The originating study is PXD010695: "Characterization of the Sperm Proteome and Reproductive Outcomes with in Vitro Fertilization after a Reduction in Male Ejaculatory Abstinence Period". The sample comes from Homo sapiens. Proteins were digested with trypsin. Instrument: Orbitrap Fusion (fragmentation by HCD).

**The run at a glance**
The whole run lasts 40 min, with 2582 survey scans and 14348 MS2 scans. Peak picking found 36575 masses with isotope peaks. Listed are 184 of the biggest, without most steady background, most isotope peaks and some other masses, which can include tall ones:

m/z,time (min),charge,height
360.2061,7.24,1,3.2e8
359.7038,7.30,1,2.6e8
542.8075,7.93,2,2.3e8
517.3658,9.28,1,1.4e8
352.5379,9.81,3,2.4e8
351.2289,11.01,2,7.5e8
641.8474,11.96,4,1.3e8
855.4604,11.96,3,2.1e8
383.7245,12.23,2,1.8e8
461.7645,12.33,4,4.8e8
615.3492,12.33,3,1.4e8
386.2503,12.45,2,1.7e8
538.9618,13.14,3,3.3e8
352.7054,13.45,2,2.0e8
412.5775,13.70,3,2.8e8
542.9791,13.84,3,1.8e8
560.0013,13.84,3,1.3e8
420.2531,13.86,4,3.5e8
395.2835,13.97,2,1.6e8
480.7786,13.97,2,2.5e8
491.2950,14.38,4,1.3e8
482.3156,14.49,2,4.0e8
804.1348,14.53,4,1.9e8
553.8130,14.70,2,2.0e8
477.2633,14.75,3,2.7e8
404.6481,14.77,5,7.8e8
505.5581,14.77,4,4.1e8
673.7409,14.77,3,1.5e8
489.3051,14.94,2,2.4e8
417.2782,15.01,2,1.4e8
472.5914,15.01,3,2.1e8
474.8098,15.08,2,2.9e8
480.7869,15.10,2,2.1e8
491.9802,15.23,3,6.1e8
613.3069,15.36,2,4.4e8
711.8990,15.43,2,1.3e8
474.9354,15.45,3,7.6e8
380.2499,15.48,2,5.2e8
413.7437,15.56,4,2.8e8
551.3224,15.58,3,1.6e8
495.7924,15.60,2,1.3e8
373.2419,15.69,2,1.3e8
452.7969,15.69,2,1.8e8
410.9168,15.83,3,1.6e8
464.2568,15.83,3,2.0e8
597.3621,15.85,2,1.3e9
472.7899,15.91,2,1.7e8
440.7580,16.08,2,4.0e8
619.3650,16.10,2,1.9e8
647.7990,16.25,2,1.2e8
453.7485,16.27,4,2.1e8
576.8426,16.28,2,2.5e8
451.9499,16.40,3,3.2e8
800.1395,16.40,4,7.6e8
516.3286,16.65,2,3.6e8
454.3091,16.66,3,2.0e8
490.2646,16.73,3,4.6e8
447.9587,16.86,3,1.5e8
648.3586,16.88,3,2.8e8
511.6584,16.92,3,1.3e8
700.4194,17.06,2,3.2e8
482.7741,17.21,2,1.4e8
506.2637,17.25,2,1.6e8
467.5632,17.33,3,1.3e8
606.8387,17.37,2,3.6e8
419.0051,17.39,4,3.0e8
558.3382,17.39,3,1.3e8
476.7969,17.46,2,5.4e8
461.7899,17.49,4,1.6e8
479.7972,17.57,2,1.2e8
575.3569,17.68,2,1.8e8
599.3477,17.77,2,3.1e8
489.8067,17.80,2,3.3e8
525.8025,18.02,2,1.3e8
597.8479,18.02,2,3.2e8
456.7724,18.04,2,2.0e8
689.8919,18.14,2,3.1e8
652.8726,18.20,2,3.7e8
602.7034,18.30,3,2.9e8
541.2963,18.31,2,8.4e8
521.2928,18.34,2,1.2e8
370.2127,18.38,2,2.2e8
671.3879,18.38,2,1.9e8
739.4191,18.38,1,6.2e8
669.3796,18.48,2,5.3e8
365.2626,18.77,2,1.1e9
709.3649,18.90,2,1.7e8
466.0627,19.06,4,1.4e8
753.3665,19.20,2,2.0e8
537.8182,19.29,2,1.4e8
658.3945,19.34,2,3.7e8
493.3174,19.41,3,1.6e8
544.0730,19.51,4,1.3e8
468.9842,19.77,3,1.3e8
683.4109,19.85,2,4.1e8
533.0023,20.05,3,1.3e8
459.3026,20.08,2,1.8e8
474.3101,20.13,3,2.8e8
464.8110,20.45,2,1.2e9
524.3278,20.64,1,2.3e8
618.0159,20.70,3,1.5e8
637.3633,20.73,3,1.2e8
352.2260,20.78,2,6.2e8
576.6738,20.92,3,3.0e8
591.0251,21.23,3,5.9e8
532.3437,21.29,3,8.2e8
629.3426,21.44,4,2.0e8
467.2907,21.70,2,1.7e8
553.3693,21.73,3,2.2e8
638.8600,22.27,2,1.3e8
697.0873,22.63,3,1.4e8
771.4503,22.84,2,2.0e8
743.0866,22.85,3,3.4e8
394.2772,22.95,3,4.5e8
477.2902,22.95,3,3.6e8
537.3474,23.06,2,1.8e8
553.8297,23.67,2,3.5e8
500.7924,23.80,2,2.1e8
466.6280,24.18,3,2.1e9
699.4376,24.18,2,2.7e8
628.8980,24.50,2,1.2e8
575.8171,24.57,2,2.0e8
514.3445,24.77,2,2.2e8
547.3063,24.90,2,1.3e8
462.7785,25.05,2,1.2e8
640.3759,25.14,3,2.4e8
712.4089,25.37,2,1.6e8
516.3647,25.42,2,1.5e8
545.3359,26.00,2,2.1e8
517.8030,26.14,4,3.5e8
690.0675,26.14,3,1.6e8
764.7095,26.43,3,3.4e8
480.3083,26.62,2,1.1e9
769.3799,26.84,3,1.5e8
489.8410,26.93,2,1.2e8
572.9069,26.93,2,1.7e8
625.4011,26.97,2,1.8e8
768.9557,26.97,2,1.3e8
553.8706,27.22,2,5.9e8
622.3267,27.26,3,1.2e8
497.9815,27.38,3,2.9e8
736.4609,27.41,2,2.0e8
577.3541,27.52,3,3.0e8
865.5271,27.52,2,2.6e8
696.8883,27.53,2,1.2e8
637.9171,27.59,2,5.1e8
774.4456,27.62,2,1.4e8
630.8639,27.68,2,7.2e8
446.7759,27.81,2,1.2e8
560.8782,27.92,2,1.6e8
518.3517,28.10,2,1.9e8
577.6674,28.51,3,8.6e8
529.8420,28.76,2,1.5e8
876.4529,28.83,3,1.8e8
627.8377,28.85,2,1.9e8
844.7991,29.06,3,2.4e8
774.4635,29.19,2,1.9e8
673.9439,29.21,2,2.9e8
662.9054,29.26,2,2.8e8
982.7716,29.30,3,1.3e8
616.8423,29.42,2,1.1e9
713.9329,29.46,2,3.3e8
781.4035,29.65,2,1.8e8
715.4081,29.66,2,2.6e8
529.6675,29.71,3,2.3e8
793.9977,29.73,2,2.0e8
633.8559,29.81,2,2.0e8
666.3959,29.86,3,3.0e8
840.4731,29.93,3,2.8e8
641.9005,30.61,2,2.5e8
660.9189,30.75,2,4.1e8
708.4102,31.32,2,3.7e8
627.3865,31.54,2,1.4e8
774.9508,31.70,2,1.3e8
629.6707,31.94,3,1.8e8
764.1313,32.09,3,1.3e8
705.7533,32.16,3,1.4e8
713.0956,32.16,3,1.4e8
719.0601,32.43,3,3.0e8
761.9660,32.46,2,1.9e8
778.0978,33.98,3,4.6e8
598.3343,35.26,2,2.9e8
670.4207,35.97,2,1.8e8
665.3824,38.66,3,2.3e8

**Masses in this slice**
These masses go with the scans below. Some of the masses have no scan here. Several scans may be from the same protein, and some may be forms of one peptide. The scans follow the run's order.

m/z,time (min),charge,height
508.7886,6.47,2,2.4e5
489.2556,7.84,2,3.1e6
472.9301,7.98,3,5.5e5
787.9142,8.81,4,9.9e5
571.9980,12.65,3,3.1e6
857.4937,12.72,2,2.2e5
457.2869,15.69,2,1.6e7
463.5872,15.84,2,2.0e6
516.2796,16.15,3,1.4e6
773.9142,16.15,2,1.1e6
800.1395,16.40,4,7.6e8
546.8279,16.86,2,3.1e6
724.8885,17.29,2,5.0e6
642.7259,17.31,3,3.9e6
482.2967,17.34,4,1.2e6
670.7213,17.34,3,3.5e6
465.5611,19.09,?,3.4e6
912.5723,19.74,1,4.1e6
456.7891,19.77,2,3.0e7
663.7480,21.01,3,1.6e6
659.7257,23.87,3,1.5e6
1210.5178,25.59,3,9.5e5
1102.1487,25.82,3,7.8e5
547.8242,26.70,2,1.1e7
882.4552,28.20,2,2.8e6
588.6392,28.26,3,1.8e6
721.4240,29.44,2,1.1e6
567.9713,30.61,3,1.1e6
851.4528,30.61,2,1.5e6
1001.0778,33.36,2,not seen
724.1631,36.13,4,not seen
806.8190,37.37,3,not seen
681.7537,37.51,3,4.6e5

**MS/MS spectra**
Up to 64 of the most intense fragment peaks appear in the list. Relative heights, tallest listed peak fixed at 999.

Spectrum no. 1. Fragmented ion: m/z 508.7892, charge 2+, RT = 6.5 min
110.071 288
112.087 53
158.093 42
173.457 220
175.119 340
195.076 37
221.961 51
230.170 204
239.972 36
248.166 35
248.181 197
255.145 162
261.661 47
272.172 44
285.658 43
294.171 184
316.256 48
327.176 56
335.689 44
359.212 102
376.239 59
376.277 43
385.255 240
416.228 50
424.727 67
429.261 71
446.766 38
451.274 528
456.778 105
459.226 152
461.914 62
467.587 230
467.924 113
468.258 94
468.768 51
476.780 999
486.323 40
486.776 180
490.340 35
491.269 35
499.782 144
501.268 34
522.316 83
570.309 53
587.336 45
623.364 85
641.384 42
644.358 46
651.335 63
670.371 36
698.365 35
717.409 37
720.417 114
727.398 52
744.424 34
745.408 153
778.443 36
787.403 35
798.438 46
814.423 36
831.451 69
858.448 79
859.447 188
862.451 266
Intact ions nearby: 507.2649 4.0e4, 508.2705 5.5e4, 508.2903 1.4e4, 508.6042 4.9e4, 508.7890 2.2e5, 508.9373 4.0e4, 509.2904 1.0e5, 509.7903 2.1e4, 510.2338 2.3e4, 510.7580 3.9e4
Fragment ions: no assignments
Leading candidate: no confident match

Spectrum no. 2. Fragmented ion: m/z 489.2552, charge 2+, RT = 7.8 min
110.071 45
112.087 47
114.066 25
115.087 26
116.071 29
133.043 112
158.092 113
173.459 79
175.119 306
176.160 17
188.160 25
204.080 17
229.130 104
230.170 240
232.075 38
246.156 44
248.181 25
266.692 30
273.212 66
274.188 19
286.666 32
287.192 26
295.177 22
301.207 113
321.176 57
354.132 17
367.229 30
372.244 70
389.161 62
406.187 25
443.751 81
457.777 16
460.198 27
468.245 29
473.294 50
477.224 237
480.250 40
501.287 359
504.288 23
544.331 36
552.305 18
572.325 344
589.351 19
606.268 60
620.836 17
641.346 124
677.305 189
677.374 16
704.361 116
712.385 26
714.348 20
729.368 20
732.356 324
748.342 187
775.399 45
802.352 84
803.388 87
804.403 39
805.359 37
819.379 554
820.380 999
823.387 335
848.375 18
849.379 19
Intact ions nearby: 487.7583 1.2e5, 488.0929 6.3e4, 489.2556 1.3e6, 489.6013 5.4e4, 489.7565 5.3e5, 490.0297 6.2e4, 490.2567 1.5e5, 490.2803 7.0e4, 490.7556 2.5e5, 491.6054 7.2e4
Fragment ions:
112.087	R-NH3 immonium
133.043	C(cam) immonium
158.092	y1-NH3
175.119	y1
204.080	internal AC[Carbamidomethyl]-CO
229.130	y2-NH3
230.170	intact tag
232.075	internal AC[Carbamidomethyl]
246.156	y2
273.212	a1
301.207	b1
372.244	b2
389.161	y3-NH3
406.187	y3
460.198	y4-NH3
473.294	a3
477.224	y4
480.250	p-H2O^2+
501.287	b3
544.331	a4
572.325	b4
606.268	y5
677.305	y6
704.361	a5
714.348	b5-H2O
732.356	b5
775.399	a6
803.388	b6
Leading candidate: [TMT6plex]-AAEAC[Carbamidomethyl]AR - 99%
Source protein: UDP-N-acetylhexosamine pyrophosphorylase-like protein 1 (UAP1L1, Q3KQV9)

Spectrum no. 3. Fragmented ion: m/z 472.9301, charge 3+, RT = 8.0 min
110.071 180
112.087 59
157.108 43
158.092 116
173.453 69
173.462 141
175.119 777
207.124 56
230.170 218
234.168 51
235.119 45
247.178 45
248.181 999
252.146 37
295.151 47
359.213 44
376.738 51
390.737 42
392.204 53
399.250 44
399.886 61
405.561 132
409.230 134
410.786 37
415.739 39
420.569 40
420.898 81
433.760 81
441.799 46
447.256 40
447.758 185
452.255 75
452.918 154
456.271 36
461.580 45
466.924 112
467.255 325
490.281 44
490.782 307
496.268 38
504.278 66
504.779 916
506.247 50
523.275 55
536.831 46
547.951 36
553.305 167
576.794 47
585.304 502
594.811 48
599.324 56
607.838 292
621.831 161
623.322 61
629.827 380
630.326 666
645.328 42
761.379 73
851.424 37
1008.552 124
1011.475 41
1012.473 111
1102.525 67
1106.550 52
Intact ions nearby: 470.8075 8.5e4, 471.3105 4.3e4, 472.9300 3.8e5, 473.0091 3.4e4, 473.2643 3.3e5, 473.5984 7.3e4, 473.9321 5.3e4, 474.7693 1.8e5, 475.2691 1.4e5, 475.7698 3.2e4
Fragment ions: no assignments
Leading candidate: unidentified

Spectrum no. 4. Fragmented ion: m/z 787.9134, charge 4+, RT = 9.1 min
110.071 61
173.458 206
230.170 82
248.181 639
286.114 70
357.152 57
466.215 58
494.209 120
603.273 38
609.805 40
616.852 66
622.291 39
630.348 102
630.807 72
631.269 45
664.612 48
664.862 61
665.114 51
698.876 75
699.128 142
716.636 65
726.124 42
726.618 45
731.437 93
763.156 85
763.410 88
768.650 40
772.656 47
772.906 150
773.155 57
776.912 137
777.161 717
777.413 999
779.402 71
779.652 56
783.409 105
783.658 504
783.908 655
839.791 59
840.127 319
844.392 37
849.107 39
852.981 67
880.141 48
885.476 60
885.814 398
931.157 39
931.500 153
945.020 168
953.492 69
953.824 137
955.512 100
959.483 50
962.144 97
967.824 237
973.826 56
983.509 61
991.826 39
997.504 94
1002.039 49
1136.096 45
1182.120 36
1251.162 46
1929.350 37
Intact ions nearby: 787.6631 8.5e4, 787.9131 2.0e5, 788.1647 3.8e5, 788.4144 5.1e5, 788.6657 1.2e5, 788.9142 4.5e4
Fragment ions: no assignments
Leading candidate: unidentified

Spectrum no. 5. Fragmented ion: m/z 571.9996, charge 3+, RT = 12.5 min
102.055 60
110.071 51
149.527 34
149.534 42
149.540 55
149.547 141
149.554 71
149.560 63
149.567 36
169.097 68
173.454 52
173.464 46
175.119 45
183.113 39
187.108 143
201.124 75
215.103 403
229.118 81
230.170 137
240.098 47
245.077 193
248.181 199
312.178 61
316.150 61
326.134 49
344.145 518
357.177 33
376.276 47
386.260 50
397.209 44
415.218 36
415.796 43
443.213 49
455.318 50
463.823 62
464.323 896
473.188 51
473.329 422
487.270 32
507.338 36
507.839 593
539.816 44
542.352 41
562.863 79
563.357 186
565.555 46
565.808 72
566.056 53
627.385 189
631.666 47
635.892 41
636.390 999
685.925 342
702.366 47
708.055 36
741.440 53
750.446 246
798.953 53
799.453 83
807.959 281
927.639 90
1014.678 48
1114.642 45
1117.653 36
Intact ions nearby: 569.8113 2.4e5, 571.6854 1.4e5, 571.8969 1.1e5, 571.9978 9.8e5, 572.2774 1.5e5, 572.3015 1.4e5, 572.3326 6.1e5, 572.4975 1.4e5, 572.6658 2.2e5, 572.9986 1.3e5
Fragment ions:
102.055	E immonium
187.108	a2
201.124	internal EV-CO
215.103	b2
229.118	internal EV
230.170	intact tag
245.077	internal DE
316.150	a3
326.134	b3-H2O
344.145	b3
357.177	internal VEQ
376.276	y1
415.218	a4
415.796	y3^2+
443.213	b4
455.318	y2-H2O
464.323	y4^2+
473.188	internal DEVE
473.329	y2
507.839	y5^2+
542.352	internal SPK[TMT6plex]
562.863	y6-H2O^2+
563.357	y6-NH3^2+
627.385	y7-H2O^2+
636.390	y7^2+
685.925	y8^2+
741.440	y9-H2O^2+
750.446	y9^2+
798.953	y10-H2O^2+
799.453	y10-NH3^2+
807.959	y10^2+
927.639	y4
1014.678	y5
Leading candidate: VDEVEQSPK[TMT6plex]PK[TMT6plex] - 99%
Source protein: Nuclear pore complex-interacting protein family member B15 (NPIPB15, A6NHN6) (or a close relative)

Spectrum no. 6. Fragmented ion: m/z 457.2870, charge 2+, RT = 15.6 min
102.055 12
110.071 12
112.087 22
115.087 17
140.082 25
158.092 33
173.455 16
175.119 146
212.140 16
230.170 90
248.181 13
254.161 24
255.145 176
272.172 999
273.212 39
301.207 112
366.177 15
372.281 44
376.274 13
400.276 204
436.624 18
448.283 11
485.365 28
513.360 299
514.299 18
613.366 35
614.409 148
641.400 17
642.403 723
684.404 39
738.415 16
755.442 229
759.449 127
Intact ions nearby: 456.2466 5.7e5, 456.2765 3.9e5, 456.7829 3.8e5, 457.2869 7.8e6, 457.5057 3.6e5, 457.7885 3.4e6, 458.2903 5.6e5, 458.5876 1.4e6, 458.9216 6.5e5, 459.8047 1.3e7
Fragment ions: no assignments
Leading candidate: no peptide assigned

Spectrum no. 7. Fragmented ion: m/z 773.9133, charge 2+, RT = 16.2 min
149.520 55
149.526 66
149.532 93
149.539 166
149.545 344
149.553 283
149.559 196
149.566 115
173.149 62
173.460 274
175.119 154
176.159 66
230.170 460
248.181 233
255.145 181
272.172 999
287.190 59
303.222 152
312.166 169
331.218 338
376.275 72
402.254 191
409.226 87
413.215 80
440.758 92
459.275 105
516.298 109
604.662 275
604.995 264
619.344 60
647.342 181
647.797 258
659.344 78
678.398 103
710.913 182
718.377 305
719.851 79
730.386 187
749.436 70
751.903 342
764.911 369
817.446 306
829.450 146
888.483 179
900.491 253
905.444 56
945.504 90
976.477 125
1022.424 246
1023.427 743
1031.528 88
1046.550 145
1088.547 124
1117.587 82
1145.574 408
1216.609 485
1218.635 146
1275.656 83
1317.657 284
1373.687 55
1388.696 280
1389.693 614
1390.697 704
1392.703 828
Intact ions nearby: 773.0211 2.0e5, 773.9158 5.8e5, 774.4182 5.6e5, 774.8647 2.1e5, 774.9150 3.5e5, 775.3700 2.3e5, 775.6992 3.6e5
Fragment ions:
175.119	y1
230.170	intact tag
255.145	y2-NH3
272.172	y2
303.222	a1
312.166	y3-NH3
331.218	b1
402.254	b2
413.215	y4-NH3
459.275	b3
516.298	b4
619.344	a5
647.342	b5
659.344	y7
718.377	b6
730.386	y8
764.911	p-H2O^2+
817.446	b7
829.450	y9
888.483	b8
900.491	y10
945.504	b9
1031.528	y11
1046.550	b10
1088.547	y12
1117.587	b11
1145.574	y13
1216.609	y14
1218.635	b12
1275.656	b13
Leading candidate: [TMT6plex]-TAGGMAVAGTATGPR - 99%
Source protein: Golgi-associated RAB2 interactor protein 3 (GARIN3, Q8TC56)

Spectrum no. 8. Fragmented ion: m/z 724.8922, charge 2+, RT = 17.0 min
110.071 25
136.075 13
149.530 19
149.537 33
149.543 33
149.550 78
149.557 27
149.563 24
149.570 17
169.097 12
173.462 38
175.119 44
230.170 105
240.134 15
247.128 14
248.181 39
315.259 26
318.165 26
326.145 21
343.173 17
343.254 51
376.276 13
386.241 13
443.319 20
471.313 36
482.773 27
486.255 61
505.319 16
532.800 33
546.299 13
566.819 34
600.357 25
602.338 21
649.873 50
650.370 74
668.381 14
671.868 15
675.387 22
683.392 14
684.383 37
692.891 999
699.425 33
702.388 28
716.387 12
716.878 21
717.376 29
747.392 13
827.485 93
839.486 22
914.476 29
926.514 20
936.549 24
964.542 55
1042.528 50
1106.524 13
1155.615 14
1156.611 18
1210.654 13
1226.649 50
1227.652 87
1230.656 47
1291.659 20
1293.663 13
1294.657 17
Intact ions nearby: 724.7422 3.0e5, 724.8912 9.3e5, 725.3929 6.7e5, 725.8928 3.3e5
Fragment ions:
175.119	y1
230.170	intact tag
315.259	a1
343.173	y3-NH3
343.254	b1
443.319	a2
471.313	b2
546.299	y5
683.392	b4-CH4SO
684.383	y7-H2O
692.891	p-CH4SO^2+
702.388	y7
747.392	b4
839.486	b6-CH4SO
914.476	y9-CH4SO
926.514	b7-CH4SO
1042.528	y10-CH4SO
1106.524	y10
Leading candidate: [TMT6plex]-LQM[Oxidation]EGVSVGQR - 90%
Source protein: Tetratricopeptide repeat protein 38 (TTC38, Q5R3I4)

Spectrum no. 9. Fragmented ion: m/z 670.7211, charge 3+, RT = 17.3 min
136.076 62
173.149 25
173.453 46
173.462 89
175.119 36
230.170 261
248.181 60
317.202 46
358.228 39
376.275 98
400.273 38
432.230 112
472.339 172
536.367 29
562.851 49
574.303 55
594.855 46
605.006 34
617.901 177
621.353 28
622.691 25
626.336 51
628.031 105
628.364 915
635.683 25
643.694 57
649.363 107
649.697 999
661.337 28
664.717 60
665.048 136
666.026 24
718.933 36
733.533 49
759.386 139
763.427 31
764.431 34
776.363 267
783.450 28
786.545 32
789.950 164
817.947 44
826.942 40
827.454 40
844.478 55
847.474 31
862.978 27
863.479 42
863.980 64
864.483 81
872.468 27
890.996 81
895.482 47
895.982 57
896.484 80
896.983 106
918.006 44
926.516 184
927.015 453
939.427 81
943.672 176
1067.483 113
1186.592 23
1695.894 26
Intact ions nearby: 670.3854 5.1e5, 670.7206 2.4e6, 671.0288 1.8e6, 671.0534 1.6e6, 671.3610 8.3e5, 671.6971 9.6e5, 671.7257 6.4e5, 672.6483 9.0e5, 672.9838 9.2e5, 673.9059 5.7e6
Fragment ions:
136.076	Y immonium
230.170	intact tag
317.202	b1
376.275	y1
472.339	y4^2+
536.367	y5^2+
574.303	b3
617.901	y6^2+
661.337	b4
664.717	p-H2O^3+
665.048	p-NH3^3+
718.933	y8^2+
733.533	y2
776.363	b5
783.450	y9^2+
817.947	b10^2+
847.474	y10^2+
939.427	b6
943.672	y4
1067.483	b7
Leading candidate: [TMT6plex]-SQESDYQPIK[TMT6plex]K[TMT6plex] - 99%
Source protein: Intraflagellar transport protein 74 homolog (IFT74, Q96LB3)

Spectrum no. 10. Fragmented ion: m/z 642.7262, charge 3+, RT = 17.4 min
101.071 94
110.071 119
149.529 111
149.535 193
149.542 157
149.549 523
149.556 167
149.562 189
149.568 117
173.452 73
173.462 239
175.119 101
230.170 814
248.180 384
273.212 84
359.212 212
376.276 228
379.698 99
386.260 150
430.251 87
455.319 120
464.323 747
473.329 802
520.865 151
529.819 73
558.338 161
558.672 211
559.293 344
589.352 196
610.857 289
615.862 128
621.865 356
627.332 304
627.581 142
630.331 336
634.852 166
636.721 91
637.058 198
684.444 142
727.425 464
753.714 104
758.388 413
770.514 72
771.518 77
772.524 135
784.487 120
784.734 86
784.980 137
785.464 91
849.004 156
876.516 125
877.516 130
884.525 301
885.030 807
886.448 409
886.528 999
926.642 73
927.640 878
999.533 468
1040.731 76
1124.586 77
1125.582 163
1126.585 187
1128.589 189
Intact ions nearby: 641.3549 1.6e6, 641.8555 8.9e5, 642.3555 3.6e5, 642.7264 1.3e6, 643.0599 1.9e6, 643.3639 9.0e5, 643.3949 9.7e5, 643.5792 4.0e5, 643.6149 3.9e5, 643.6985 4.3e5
Fragment ions:
101.071	Q immonium
230.170	intact tag
359.212	b1
376.276	y1
430.251	b2
455.319	y2-H2O
464.323	y4^2+
473.329	y2
520.865	y5^2+
559.293	b3
630.331	b4
636.721	p-H2O^3+
637.058	p-H2O^3+ isotope
684.444	y8^2+
727.425	b9^2+
758.388	b5
784.487	y10^2+
886.448	b6
927.640	y4
999.533	b7
1040.731	y5
Leading candidate: [TMT6plex]-EAEAQQLPK[TMT6plex]PK[TMT6plex] - 99%
Source protein: Nuclear pore complex-interacting protein family member B15 (NPIPB15, A6NHN6) (or a close relative)

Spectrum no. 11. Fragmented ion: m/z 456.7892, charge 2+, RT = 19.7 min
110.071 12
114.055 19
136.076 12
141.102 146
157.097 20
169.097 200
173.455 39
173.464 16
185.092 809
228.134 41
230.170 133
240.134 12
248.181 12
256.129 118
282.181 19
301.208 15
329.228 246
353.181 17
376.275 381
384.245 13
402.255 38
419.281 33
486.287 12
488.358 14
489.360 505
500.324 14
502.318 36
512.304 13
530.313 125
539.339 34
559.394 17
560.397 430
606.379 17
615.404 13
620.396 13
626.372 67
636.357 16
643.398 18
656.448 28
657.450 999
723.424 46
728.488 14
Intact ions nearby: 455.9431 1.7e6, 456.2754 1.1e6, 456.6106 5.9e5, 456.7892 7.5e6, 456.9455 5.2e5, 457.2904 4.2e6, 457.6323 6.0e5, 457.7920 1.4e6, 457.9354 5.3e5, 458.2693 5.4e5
Fragment ions:
114.055	b1
141.102	internal AP-CO
157.097	a2
169.097	internal AP
185.092	b2
228.134	a3
230.170	intact tag
240.134	internal AAP
256.129	b3
282.181	internal PAL
329.228	y4^2+
353.181	b4
376.275	y1
489.360	y2
560.397	y3
657.450	y4
728.488	y5
Leading candidate: [Acetyl]-AAAPALK[TMT6plex] - 99%
Source protein: Alpha-mannosidase 2C1 (MAN2C1, Q9NTJ4)
Likely co-fragmented peptide: [TMT6plex]-ATQIPSYK[TMT6plex], charge 3, m/z 455.94; its peaks: b2 402.255, b3 530.313, y2 539.339, y3 626.372, b4 643.398, y4 723.424

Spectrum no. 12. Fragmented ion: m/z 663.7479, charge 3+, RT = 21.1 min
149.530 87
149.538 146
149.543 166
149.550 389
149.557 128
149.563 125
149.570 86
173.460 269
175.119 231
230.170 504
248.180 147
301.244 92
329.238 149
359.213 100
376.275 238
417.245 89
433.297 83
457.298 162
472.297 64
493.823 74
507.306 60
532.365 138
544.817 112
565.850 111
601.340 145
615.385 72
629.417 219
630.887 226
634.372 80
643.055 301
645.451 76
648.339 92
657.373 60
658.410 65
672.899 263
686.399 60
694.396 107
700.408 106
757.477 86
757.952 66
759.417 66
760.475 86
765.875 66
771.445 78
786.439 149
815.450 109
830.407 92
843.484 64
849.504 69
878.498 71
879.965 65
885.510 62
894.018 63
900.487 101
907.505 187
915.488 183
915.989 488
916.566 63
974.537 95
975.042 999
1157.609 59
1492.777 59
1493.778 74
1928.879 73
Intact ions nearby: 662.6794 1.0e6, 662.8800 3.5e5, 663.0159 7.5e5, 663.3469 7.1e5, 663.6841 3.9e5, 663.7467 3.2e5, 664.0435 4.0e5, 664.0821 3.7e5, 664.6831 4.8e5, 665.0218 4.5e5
Fragment ions:
230.170	intact tag
376.275	y1
493.823	b5^2+
532.365	y3
565.850	b7^2+
615.385	b8^2+
645.451	y4
672.899	b9^2+
757.952	b11^2+
760.475	y5
916.566	y7
Leading candidate: [TMT6plex]-TK[TMT6plex]GLQSGVDIGVK[TMT6plex] - 90%
Source protein: Calponin-2 (CNN2, Q99439)
Likely co-fragmented peptide: [TMT6plex]-ELEVAEGGK[TMT6plex]AELER, charge 3, m/z 663.37; its peaks: y1 175.119, y3 417.245, b2 472.297, b3 601.340, b4 700.408, b5 771.445, b6 900.487

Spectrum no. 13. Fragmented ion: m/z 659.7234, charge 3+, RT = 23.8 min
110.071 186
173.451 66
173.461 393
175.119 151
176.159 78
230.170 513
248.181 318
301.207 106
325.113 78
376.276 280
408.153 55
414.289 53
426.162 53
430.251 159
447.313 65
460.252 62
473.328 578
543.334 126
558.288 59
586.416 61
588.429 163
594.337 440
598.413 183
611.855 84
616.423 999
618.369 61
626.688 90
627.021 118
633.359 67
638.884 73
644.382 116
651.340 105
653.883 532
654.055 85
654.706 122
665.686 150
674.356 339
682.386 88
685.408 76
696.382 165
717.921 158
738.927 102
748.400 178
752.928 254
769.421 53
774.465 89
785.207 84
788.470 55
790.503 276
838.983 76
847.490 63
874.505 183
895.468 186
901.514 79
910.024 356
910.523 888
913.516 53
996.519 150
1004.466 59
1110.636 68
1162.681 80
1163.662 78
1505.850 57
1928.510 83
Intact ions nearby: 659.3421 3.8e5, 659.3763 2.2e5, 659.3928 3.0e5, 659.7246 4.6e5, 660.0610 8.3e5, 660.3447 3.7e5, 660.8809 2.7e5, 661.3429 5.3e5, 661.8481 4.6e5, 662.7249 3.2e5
Fragment ions:
230.170	intact tag
301.207	b1
376.276	y1
430.251	b2
473.328	y2
543.334	b3
586.416	y3
594.337	b7^2+
654.055	p-NH3^3+
696.382	b9^2+
717.921	y9^2+
752.928	b10^2+
774.465	y10^2+
790.503	y5
838.983	y11^2+
Leading candidate: [TMT6plex]-AELN[Deamidated]GK[TMT6plex]DGFIPK[TMT6plex] - 95%
Source protein: Growth factor receptor-bound protein 2 (GRB2, P62993)

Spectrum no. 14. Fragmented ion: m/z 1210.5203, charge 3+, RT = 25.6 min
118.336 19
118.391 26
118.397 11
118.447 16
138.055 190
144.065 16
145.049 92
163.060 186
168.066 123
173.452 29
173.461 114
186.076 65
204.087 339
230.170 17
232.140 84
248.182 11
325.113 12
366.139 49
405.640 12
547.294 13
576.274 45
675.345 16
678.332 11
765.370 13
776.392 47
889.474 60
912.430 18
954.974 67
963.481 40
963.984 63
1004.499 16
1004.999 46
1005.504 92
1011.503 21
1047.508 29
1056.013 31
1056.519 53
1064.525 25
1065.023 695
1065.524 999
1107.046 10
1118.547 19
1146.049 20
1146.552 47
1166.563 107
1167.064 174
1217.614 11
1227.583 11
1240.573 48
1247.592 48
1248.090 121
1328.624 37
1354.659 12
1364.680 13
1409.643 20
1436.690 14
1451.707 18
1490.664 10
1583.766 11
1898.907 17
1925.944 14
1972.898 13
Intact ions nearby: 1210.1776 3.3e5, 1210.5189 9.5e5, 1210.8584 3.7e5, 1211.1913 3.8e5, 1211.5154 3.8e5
Fragment ions:
138.055	oxonium HexNAc fragment
144.065	oxonium HexNAc fragment
168.066	oxonium HexNAc-2H2O
186.076	oxonium HexNAc-H2O
204.087	oxonium HexNAc
230.170	intact tag
232.140	y2
366.139	oxonium HexHexNAc
576.274	y5
675.345	y6
776.392	y7
889.474	y8
963.481	Y0^2+
963.984	Y0^2+ isotope
1004.499	y9
1005.504	y9 isotope
1065.023	Y1^2+
1065.524	Y1^2+ isotope
1118.547	y10
1166.563	Y2^2+
1167.064	Y2^2+ isotope
1217.614	y11
1247.592	Y3^2+
1248.090	Y3^2+ isotope
1328.624	Y4^2+
1364.680	y12
1409.643	Y5^2+
1451.707	y13
1925.944	Y0
Leading candidate: [TMT6plex]-N[Glycan:HexNAc2Hex8]MSFVNDLTVTQDGR selected as M+1 - 90%
Source protein: Adipocyte plasma membrane-associated protein (APMAP, Q9HDC9)

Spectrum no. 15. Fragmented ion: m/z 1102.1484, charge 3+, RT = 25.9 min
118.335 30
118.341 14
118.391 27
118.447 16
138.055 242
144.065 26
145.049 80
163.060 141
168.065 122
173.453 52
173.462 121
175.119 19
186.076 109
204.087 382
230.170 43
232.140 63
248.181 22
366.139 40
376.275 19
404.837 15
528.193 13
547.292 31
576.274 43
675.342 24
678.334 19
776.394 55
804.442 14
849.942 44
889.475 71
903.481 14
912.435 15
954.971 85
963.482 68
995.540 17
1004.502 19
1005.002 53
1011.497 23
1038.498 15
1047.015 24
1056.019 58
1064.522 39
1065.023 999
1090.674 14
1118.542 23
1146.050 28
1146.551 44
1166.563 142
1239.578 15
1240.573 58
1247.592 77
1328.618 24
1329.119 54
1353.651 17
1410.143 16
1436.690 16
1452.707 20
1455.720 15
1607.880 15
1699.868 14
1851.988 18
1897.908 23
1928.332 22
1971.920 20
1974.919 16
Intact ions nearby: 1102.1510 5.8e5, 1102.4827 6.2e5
Fragment ions:
138.055	oxonium HexNAc fragment
144.065	oxonium HexNAc fragment
168.065	oxonium HexNAc-2H2O
175.119	y1
186.076	oxonium HexNAc-H2O
204.087	oxonium HexNAc
230.170	intact tag
232.140	y2
366.139	oxonium HexHexNAc
528.193	oxonium Hex2HexNAc
576.274	y5
675.342	y6
776.394	y7
889.475	y8
1004.502	y9
1118.542	y10
1146.050	Y1+Fuc^2+
1146.551	Y1+Fuc^2+ isotope
1166.563	b8
1247.592	Y2+Fuc^2+
Leading candidate: [TMT6plex]-N[Glycan:HexNAc2Hex5Fuc1]M[Oxidation]SFVNDLTVTQDGR - 90%
Source protein: Adipocyte plasma membrane-associated protein (APMAP, Q9HDC9)

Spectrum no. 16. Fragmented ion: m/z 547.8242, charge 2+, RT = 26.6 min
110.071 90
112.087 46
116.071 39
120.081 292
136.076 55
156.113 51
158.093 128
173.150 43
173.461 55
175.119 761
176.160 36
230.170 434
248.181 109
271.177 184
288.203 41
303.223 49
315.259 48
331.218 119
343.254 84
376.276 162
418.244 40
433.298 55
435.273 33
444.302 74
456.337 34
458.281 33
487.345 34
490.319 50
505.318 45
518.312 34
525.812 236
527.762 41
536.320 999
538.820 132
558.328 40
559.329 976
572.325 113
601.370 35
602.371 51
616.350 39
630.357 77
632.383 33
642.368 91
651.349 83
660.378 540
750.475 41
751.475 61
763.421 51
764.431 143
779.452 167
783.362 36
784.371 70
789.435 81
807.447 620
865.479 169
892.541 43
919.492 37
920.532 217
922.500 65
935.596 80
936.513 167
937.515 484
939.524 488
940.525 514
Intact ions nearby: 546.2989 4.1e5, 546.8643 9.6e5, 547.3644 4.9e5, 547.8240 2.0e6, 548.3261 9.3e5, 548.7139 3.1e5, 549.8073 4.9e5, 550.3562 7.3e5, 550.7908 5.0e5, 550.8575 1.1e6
Fragment ions:
112.087	R-NH3 immonium
120.081	F immonium
158.093	y1-NH3
175.119	y1
230.170	intact tag
271.177	y2-NH3
288.203	y2
303.223	a1
331.218	b1
418.244	y3-NH3
435.273	y3
444.302	b2
518.312	y4-H2O
536.320	y4
538.820	p-H2O^2+
559.329	b3
632.383	a4
642.368	b4-H2O
651.349	y5
660.378	b4
764.431	y6
779.452	a5
789.435	b5-H2O
807.447	b5
892.541	a6
920.532	b6
Leading candidate: [TMT6plex]-TLDTFLR - 99%
Source protein: Transmembrane protein 209 (TMEM209, Q96SK2)

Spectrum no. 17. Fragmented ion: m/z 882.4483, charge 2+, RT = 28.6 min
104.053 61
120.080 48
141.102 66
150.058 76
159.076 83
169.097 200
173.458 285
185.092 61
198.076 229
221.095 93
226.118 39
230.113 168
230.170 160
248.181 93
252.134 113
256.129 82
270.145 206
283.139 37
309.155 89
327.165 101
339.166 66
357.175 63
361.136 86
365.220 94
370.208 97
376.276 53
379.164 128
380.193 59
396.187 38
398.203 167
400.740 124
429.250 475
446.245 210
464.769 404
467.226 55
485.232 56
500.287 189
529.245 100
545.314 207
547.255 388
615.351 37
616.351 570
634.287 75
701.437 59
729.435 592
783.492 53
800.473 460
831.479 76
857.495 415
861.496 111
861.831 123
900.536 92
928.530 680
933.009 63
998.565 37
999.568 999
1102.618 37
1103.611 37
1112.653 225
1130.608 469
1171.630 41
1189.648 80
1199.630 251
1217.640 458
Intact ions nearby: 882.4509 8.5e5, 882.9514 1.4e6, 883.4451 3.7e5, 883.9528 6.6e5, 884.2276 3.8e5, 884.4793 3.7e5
Fragment ions:
104.053	M immonium
141.102	internal PA-CO
150.058	y1
159.076	internal TG
169.097	internal PA
185.092	internal SP
221.095	y2
230.113	internal ATG
230.170	intact tag
252.134	internal PAT-H2O
256.129	internal SPA
270.145	internal PAT
327.165	internal PATG
357.175	internal SPAT
379.164	y4
398.203	internal PATGA
446.245	b2
529.245	y6-H2O
545.314	b3
547.255	y6
616.351	b4
634.287	y7
701.437	a5
729.435	b5
800.473	b6
857.495	b7
900.536	a8
928.530	b8
999.568	b9
1102.618	a10
1130.608	b10
1189.648	a11
1199.630	b11-H2O
1217.640	b11
Leading candidate: [TMT6plex]-TDVAIAGAAMSPATGAM - 99%
Source protein: Golgi-associated RAB2 interactor protein 3 (GARIN3, Q8TC56)

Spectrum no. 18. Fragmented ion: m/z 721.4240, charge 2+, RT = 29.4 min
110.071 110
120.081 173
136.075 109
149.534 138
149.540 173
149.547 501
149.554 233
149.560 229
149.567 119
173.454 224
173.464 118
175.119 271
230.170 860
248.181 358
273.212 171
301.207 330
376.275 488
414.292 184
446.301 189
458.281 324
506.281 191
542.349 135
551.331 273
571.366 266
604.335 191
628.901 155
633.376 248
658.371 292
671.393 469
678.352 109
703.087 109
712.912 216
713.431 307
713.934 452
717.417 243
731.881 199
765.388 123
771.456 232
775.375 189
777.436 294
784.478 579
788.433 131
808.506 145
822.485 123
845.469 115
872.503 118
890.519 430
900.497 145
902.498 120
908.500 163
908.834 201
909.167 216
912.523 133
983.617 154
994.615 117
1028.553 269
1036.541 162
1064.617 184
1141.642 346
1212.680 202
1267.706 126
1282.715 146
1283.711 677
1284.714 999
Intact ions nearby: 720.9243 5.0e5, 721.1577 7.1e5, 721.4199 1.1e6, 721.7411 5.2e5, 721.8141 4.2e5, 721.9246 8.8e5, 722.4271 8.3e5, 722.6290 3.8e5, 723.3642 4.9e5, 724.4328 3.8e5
Fragment ions:
175.119	y1
230.170	intact tag
273.212	a1
301.207	b1
414.292	b2
542.349	b3
658.371	y5
671.393	b4
712.912	p-NH3^2+
771.456	y6
784.478	b5
900.497	y7
994.615	b7
1028.553	y8
1141.642	y9
Leading candidate: [TMT6plex]-ALQELPLC[Carbamidomethyl]LR - 99%
Source protein: Cell death regulator Aven (AVEN, Q9NQS1)

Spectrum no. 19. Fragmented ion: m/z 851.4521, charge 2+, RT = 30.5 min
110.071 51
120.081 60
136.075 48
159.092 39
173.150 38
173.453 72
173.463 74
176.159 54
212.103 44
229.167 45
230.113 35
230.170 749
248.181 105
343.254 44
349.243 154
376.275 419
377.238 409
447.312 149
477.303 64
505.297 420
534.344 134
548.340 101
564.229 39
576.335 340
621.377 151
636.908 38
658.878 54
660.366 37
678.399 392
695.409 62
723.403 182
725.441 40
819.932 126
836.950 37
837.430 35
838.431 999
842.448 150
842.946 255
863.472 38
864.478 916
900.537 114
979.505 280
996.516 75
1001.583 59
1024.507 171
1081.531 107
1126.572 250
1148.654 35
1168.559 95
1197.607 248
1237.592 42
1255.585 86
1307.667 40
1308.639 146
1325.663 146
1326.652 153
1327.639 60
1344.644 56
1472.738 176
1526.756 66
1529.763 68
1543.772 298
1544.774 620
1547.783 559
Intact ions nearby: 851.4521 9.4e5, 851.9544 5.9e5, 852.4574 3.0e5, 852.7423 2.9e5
Fragment ions:
120.081	F immonium
159.092	W immonium
230.170	intact tag
349.243	a1
376.275	y1
377.238	b1
447.312	y2
477.303	a2
505.297	b2
534.344	y3
548.340	a3
576.335	b3
621.377	y4
678.399	y5
695.409	a4
723.403	b4
838.431	b5
842.448	p-H2O^2+
842.946	p-NH3^2+
864.478	y6
979.505	y7
996.516	a6
1024.507	b6
1081.531	b7
1126.572	y8
1168.559	b8
1197.607	y9
1237.592	b9-H2O
1255.585	b9
1307.667	y10-H2O
1325.663	y10
Leading candidate: [TMT6plex]-FQAFDWGSSAK[TMT6plex] - 99%
Source protein: Lysosomal acid lipase/cholesteryl ester hydrolase (LIPA, P38571)

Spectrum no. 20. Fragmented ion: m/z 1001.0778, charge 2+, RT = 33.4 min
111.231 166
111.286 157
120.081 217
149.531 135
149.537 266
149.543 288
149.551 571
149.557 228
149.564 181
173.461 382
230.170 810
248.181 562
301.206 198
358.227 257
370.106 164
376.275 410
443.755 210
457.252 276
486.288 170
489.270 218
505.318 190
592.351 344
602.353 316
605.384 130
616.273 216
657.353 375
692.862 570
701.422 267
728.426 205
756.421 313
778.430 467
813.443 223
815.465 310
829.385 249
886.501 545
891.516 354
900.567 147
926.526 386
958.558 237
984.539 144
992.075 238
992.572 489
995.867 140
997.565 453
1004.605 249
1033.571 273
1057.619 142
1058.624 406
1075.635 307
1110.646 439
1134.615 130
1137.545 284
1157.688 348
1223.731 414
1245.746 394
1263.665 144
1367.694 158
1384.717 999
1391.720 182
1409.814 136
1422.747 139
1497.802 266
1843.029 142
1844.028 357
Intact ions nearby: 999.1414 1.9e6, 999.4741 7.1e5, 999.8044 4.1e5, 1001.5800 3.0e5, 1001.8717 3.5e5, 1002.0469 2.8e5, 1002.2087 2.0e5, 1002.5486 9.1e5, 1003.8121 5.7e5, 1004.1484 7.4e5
Fragment ions:
230.170	intact tag
301.206	b1
358.227	b2
376.275	y1
486.288	b3
505.318	y2
592.351	y3
657.353	b5
728.426	a6
756.421	b6
778.430	y4
813.443	b7
891.516	y5
926.526	b8
992.075	p-H2O^2+
992.572	p-NH3^2+
997.565	b9
1004.605	y6
1057.619	y7-H2O
1075.635	y7
1110.646	b10
1223.731	b11
1245.746	y9
1409.814	b12
Leading candidate: [TMT6plex]-AGQGNVGLALLWSEK[TMT6plex] - 99%
Source protein: Iron-sulfur cluster assembly factor IBA57, mitochondrial (IBA57, Q5T440)

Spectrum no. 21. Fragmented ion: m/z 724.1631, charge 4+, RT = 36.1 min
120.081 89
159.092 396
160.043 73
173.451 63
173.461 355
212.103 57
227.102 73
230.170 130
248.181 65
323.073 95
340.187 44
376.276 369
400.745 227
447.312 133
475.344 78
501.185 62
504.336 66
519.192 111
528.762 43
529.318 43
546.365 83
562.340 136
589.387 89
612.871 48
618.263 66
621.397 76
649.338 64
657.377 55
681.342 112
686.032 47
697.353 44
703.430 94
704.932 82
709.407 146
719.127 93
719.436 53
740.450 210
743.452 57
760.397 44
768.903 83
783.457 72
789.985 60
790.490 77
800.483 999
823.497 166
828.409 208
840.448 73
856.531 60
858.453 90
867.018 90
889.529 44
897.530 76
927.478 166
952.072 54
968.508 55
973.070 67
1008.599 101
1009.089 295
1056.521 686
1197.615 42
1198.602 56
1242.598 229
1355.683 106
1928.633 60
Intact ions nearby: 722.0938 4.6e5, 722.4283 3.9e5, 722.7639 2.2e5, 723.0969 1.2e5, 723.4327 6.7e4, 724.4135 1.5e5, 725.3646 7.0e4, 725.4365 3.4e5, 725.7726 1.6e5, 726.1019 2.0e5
Fragment ions:
120.081	F immonium
230.170	intact tag
376.276	y1
504.336	y2
612.871	y6^2+
657.377	b4
704.932	y8^2+
740.450	y9^2+
789.985	y10^2+
790.490	y10^2+ isotope
840.448	b6-H2O
858.453	b6
897.530	y12^2+
Leading candidate: [TMT6plex]-AQDLSNLENTVAALK[TMT6plex]SEFQK[TMT6plex] - 90%
Source protein: Leucine zipper transcription factor-like protein 1 (LZTFL1, Q9NQ48)

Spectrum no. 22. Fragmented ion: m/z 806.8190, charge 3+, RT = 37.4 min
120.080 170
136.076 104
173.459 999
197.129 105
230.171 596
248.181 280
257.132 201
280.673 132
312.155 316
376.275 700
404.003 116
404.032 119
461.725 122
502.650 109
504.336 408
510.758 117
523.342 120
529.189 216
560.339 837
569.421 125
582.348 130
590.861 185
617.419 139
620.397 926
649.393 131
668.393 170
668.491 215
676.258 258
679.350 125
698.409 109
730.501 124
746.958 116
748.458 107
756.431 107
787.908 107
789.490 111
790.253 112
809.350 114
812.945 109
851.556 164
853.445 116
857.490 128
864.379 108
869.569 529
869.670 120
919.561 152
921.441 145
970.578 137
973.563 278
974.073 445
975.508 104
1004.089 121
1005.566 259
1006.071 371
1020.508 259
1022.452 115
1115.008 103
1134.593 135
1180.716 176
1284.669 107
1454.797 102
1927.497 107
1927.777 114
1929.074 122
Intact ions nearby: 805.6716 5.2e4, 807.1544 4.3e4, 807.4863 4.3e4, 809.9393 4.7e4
Fragment ions: no assignments
Leading candidate: unknown

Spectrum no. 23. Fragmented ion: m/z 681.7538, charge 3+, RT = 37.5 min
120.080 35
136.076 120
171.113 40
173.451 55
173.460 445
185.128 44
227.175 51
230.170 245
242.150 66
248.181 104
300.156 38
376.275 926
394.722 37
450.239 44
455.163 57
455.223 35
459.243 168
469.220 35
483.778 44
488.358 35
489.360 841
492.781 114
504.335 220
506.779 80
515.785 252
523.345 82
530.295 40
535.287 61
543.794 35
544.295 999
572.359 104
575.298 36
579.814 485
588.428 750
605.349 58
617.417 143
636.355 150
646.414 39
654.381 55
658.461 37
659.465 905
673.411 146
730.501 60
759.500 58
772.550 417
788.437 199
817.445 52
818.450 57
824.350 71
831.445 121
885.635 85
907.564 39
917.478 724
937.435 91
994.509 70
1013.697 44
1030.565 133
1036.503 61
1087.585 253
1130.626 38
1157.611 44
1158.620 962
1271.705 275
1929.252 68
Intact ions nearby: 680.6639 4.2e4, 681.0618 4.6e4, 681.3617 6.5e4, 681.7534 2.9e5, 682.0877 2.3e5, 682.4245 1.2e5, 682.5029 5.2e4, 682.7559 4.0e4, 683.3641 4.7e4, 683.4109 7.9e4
Fragment ions:
171.113	internal LG
185.128	internal AL
227.175	internal LL
230.170	intact tag
242.150	internal LGA
300.156	internal ELG
376.275	y1
489.360	y2
572.359	b3
588.428	y3
659.465	y4
673.411	b4
772.550	y5
788.437	b5
885.635	y6
917.478	b6
1013.697	y8
1030.565	b7
1087.585	b8
1130.626	a9
1158.620	b9
1271.705	b10
Leading candidate: [TMT6plex]-LTQTDELGALLAVLK[TMT6plex] - 99%
Source protein: HEAT repeat-containing protein 6 (HEATR6, Q6AI08)

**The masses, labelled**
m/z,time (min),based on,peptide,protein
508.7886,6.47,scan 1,unknown,-
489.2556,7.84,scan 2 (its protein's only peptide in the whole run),[TMT6plex]-AAEAC[Carbamidomethyl]AR,UAP1L1 (rests on one peptide)
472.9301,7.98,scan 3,unknown,-
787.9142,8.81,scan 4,unknown,-
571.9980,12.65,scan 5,VDEVEQSPK[TMT6plex]PK[TMT6plex],NPIPB15 (or a close relative)
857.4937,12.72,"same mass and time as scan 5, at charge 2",VDEVEQSPK[TMT6plex]PK[TMT6plex],NPIPB15 (or a close relative)
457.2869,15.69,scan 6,unknown,-
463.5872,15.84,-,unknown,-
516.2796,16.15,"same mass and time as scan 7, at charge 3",[TMT6plex]-TAGGMAVAGTATGPR,GARIN3
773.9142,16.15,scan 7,[TMT6plex]-TAGGMAVAGTATGPR,GARIN3
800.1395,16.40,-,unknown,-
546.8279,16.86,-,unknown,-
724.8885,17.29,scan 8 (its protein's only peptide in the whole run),[TMT6plex]-LQM[Oxidation]EGVSVGQR,TTC38 (rests on one peptide)
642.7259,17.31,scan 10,[TMT6plex]-EAEAQQLPK[TMT6plex]PK[TMT6plex],NPIPB15 (or a close relative)
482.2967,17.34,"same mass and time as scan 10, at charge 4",[TMT6plex]-EAEAQQLPK[TMT6plex]PK[TMT6plex],NPIPB15 (or a close relative)
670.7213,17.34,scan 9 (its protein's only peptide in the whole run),[TMT6plex]-SQESDYQPIK[TMT6plex]K[TMT6plex],IFT74 (rests on one peptide)
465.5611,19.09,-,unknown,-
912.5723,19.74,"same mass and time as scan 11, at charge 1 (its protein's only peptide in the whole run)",[Acetyl]-AAAPALK[TMT6plex],MAN2C1 (rests on one peptide)
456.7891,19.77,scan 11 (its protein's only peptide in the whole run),[Acetyl]-AAAPALK[TMT6plex],MAN2C1 (rests on one peptide)
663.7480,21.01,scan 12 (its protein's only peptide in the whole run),[TMT6plex]-TK[TMT6plex]GLQSGVDIGVK[TMT6plex],CNN2 (rests on one peptide)
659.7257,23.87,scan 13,[TMT6plex]-AELN[Deamidated]GK[TMT6plex]DGFIPK[TMT6plex],GRB2
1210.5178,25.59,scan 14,[TMT6plex]-N[Glycan:HexNAc2Hex8]MSFVNDLTVTQDGR selected as M+1,APMAP
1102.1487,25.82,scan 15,[TMT6plex]-N[Glycan:HexNAc2Hex5Fuc1]M[Oxidation]SFVNDLTVTQDGR,APMAP
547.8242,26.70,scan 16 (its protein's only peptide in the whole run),[TMT6plex]-TLDTFLR,TMEM209 (rests on one peptide)
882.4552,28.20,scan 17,[TMT6plex]-TDVAIAGAAMSPATGAM,GARIN3
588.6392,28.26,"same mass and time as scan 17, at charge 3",[TMT6plex]-TDVAIAGAAMSPATGAM,GARIN3
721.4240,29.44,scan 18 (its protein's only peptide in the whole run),[TMT6plex]-ALQELPLC[Carbamidomethyl]LR,AVEN (rests on one peptide)
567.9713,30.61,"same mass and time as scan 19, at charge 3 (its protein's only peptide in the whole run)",[TMT6plex]-FQAFDWGSSAK[TMT6plex],LIPA (rests on one peptide)
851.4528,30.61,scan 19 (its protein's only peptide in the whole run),[TMT6plex]-FQAFDWGSSAK[TMT6plex],LIPA (rests on one peptide)
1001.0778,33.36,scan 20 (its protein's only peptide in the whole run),[TMT6plex]-AGQGNVGLALLWSEK[TMT6plex],IBA57 (rests on one peptide)
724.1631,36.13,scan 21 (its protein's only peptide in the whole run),[TMT6plex]-AQDLSNLENTVAALK[TMT6plex]SEFQK[TMT6plex],LZTFL1 (rests on one peptide)
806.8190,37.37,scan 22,unknown,-
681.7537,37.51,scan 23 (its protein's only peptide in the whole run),[TMT6plex]-LTQTDELGALLAVLK[TMT6plex],HEATR6 (rests on one peptide)

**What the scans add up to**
- Scans 5 and 10: 2 peptides of Nuclear pore complex-interacting protein family member B15 (NPIPB15, A6NHN6). These scans cover residues 363-373 and 391-401 of its 443 residues. Each could also come from a close relative.
- Scans 7 and 17: 2 peptides of Golgi-associated RAB2 interactor protein 3 (GARIN3, Q8TC56). These scans cover residues 265-296 of its 605 residues.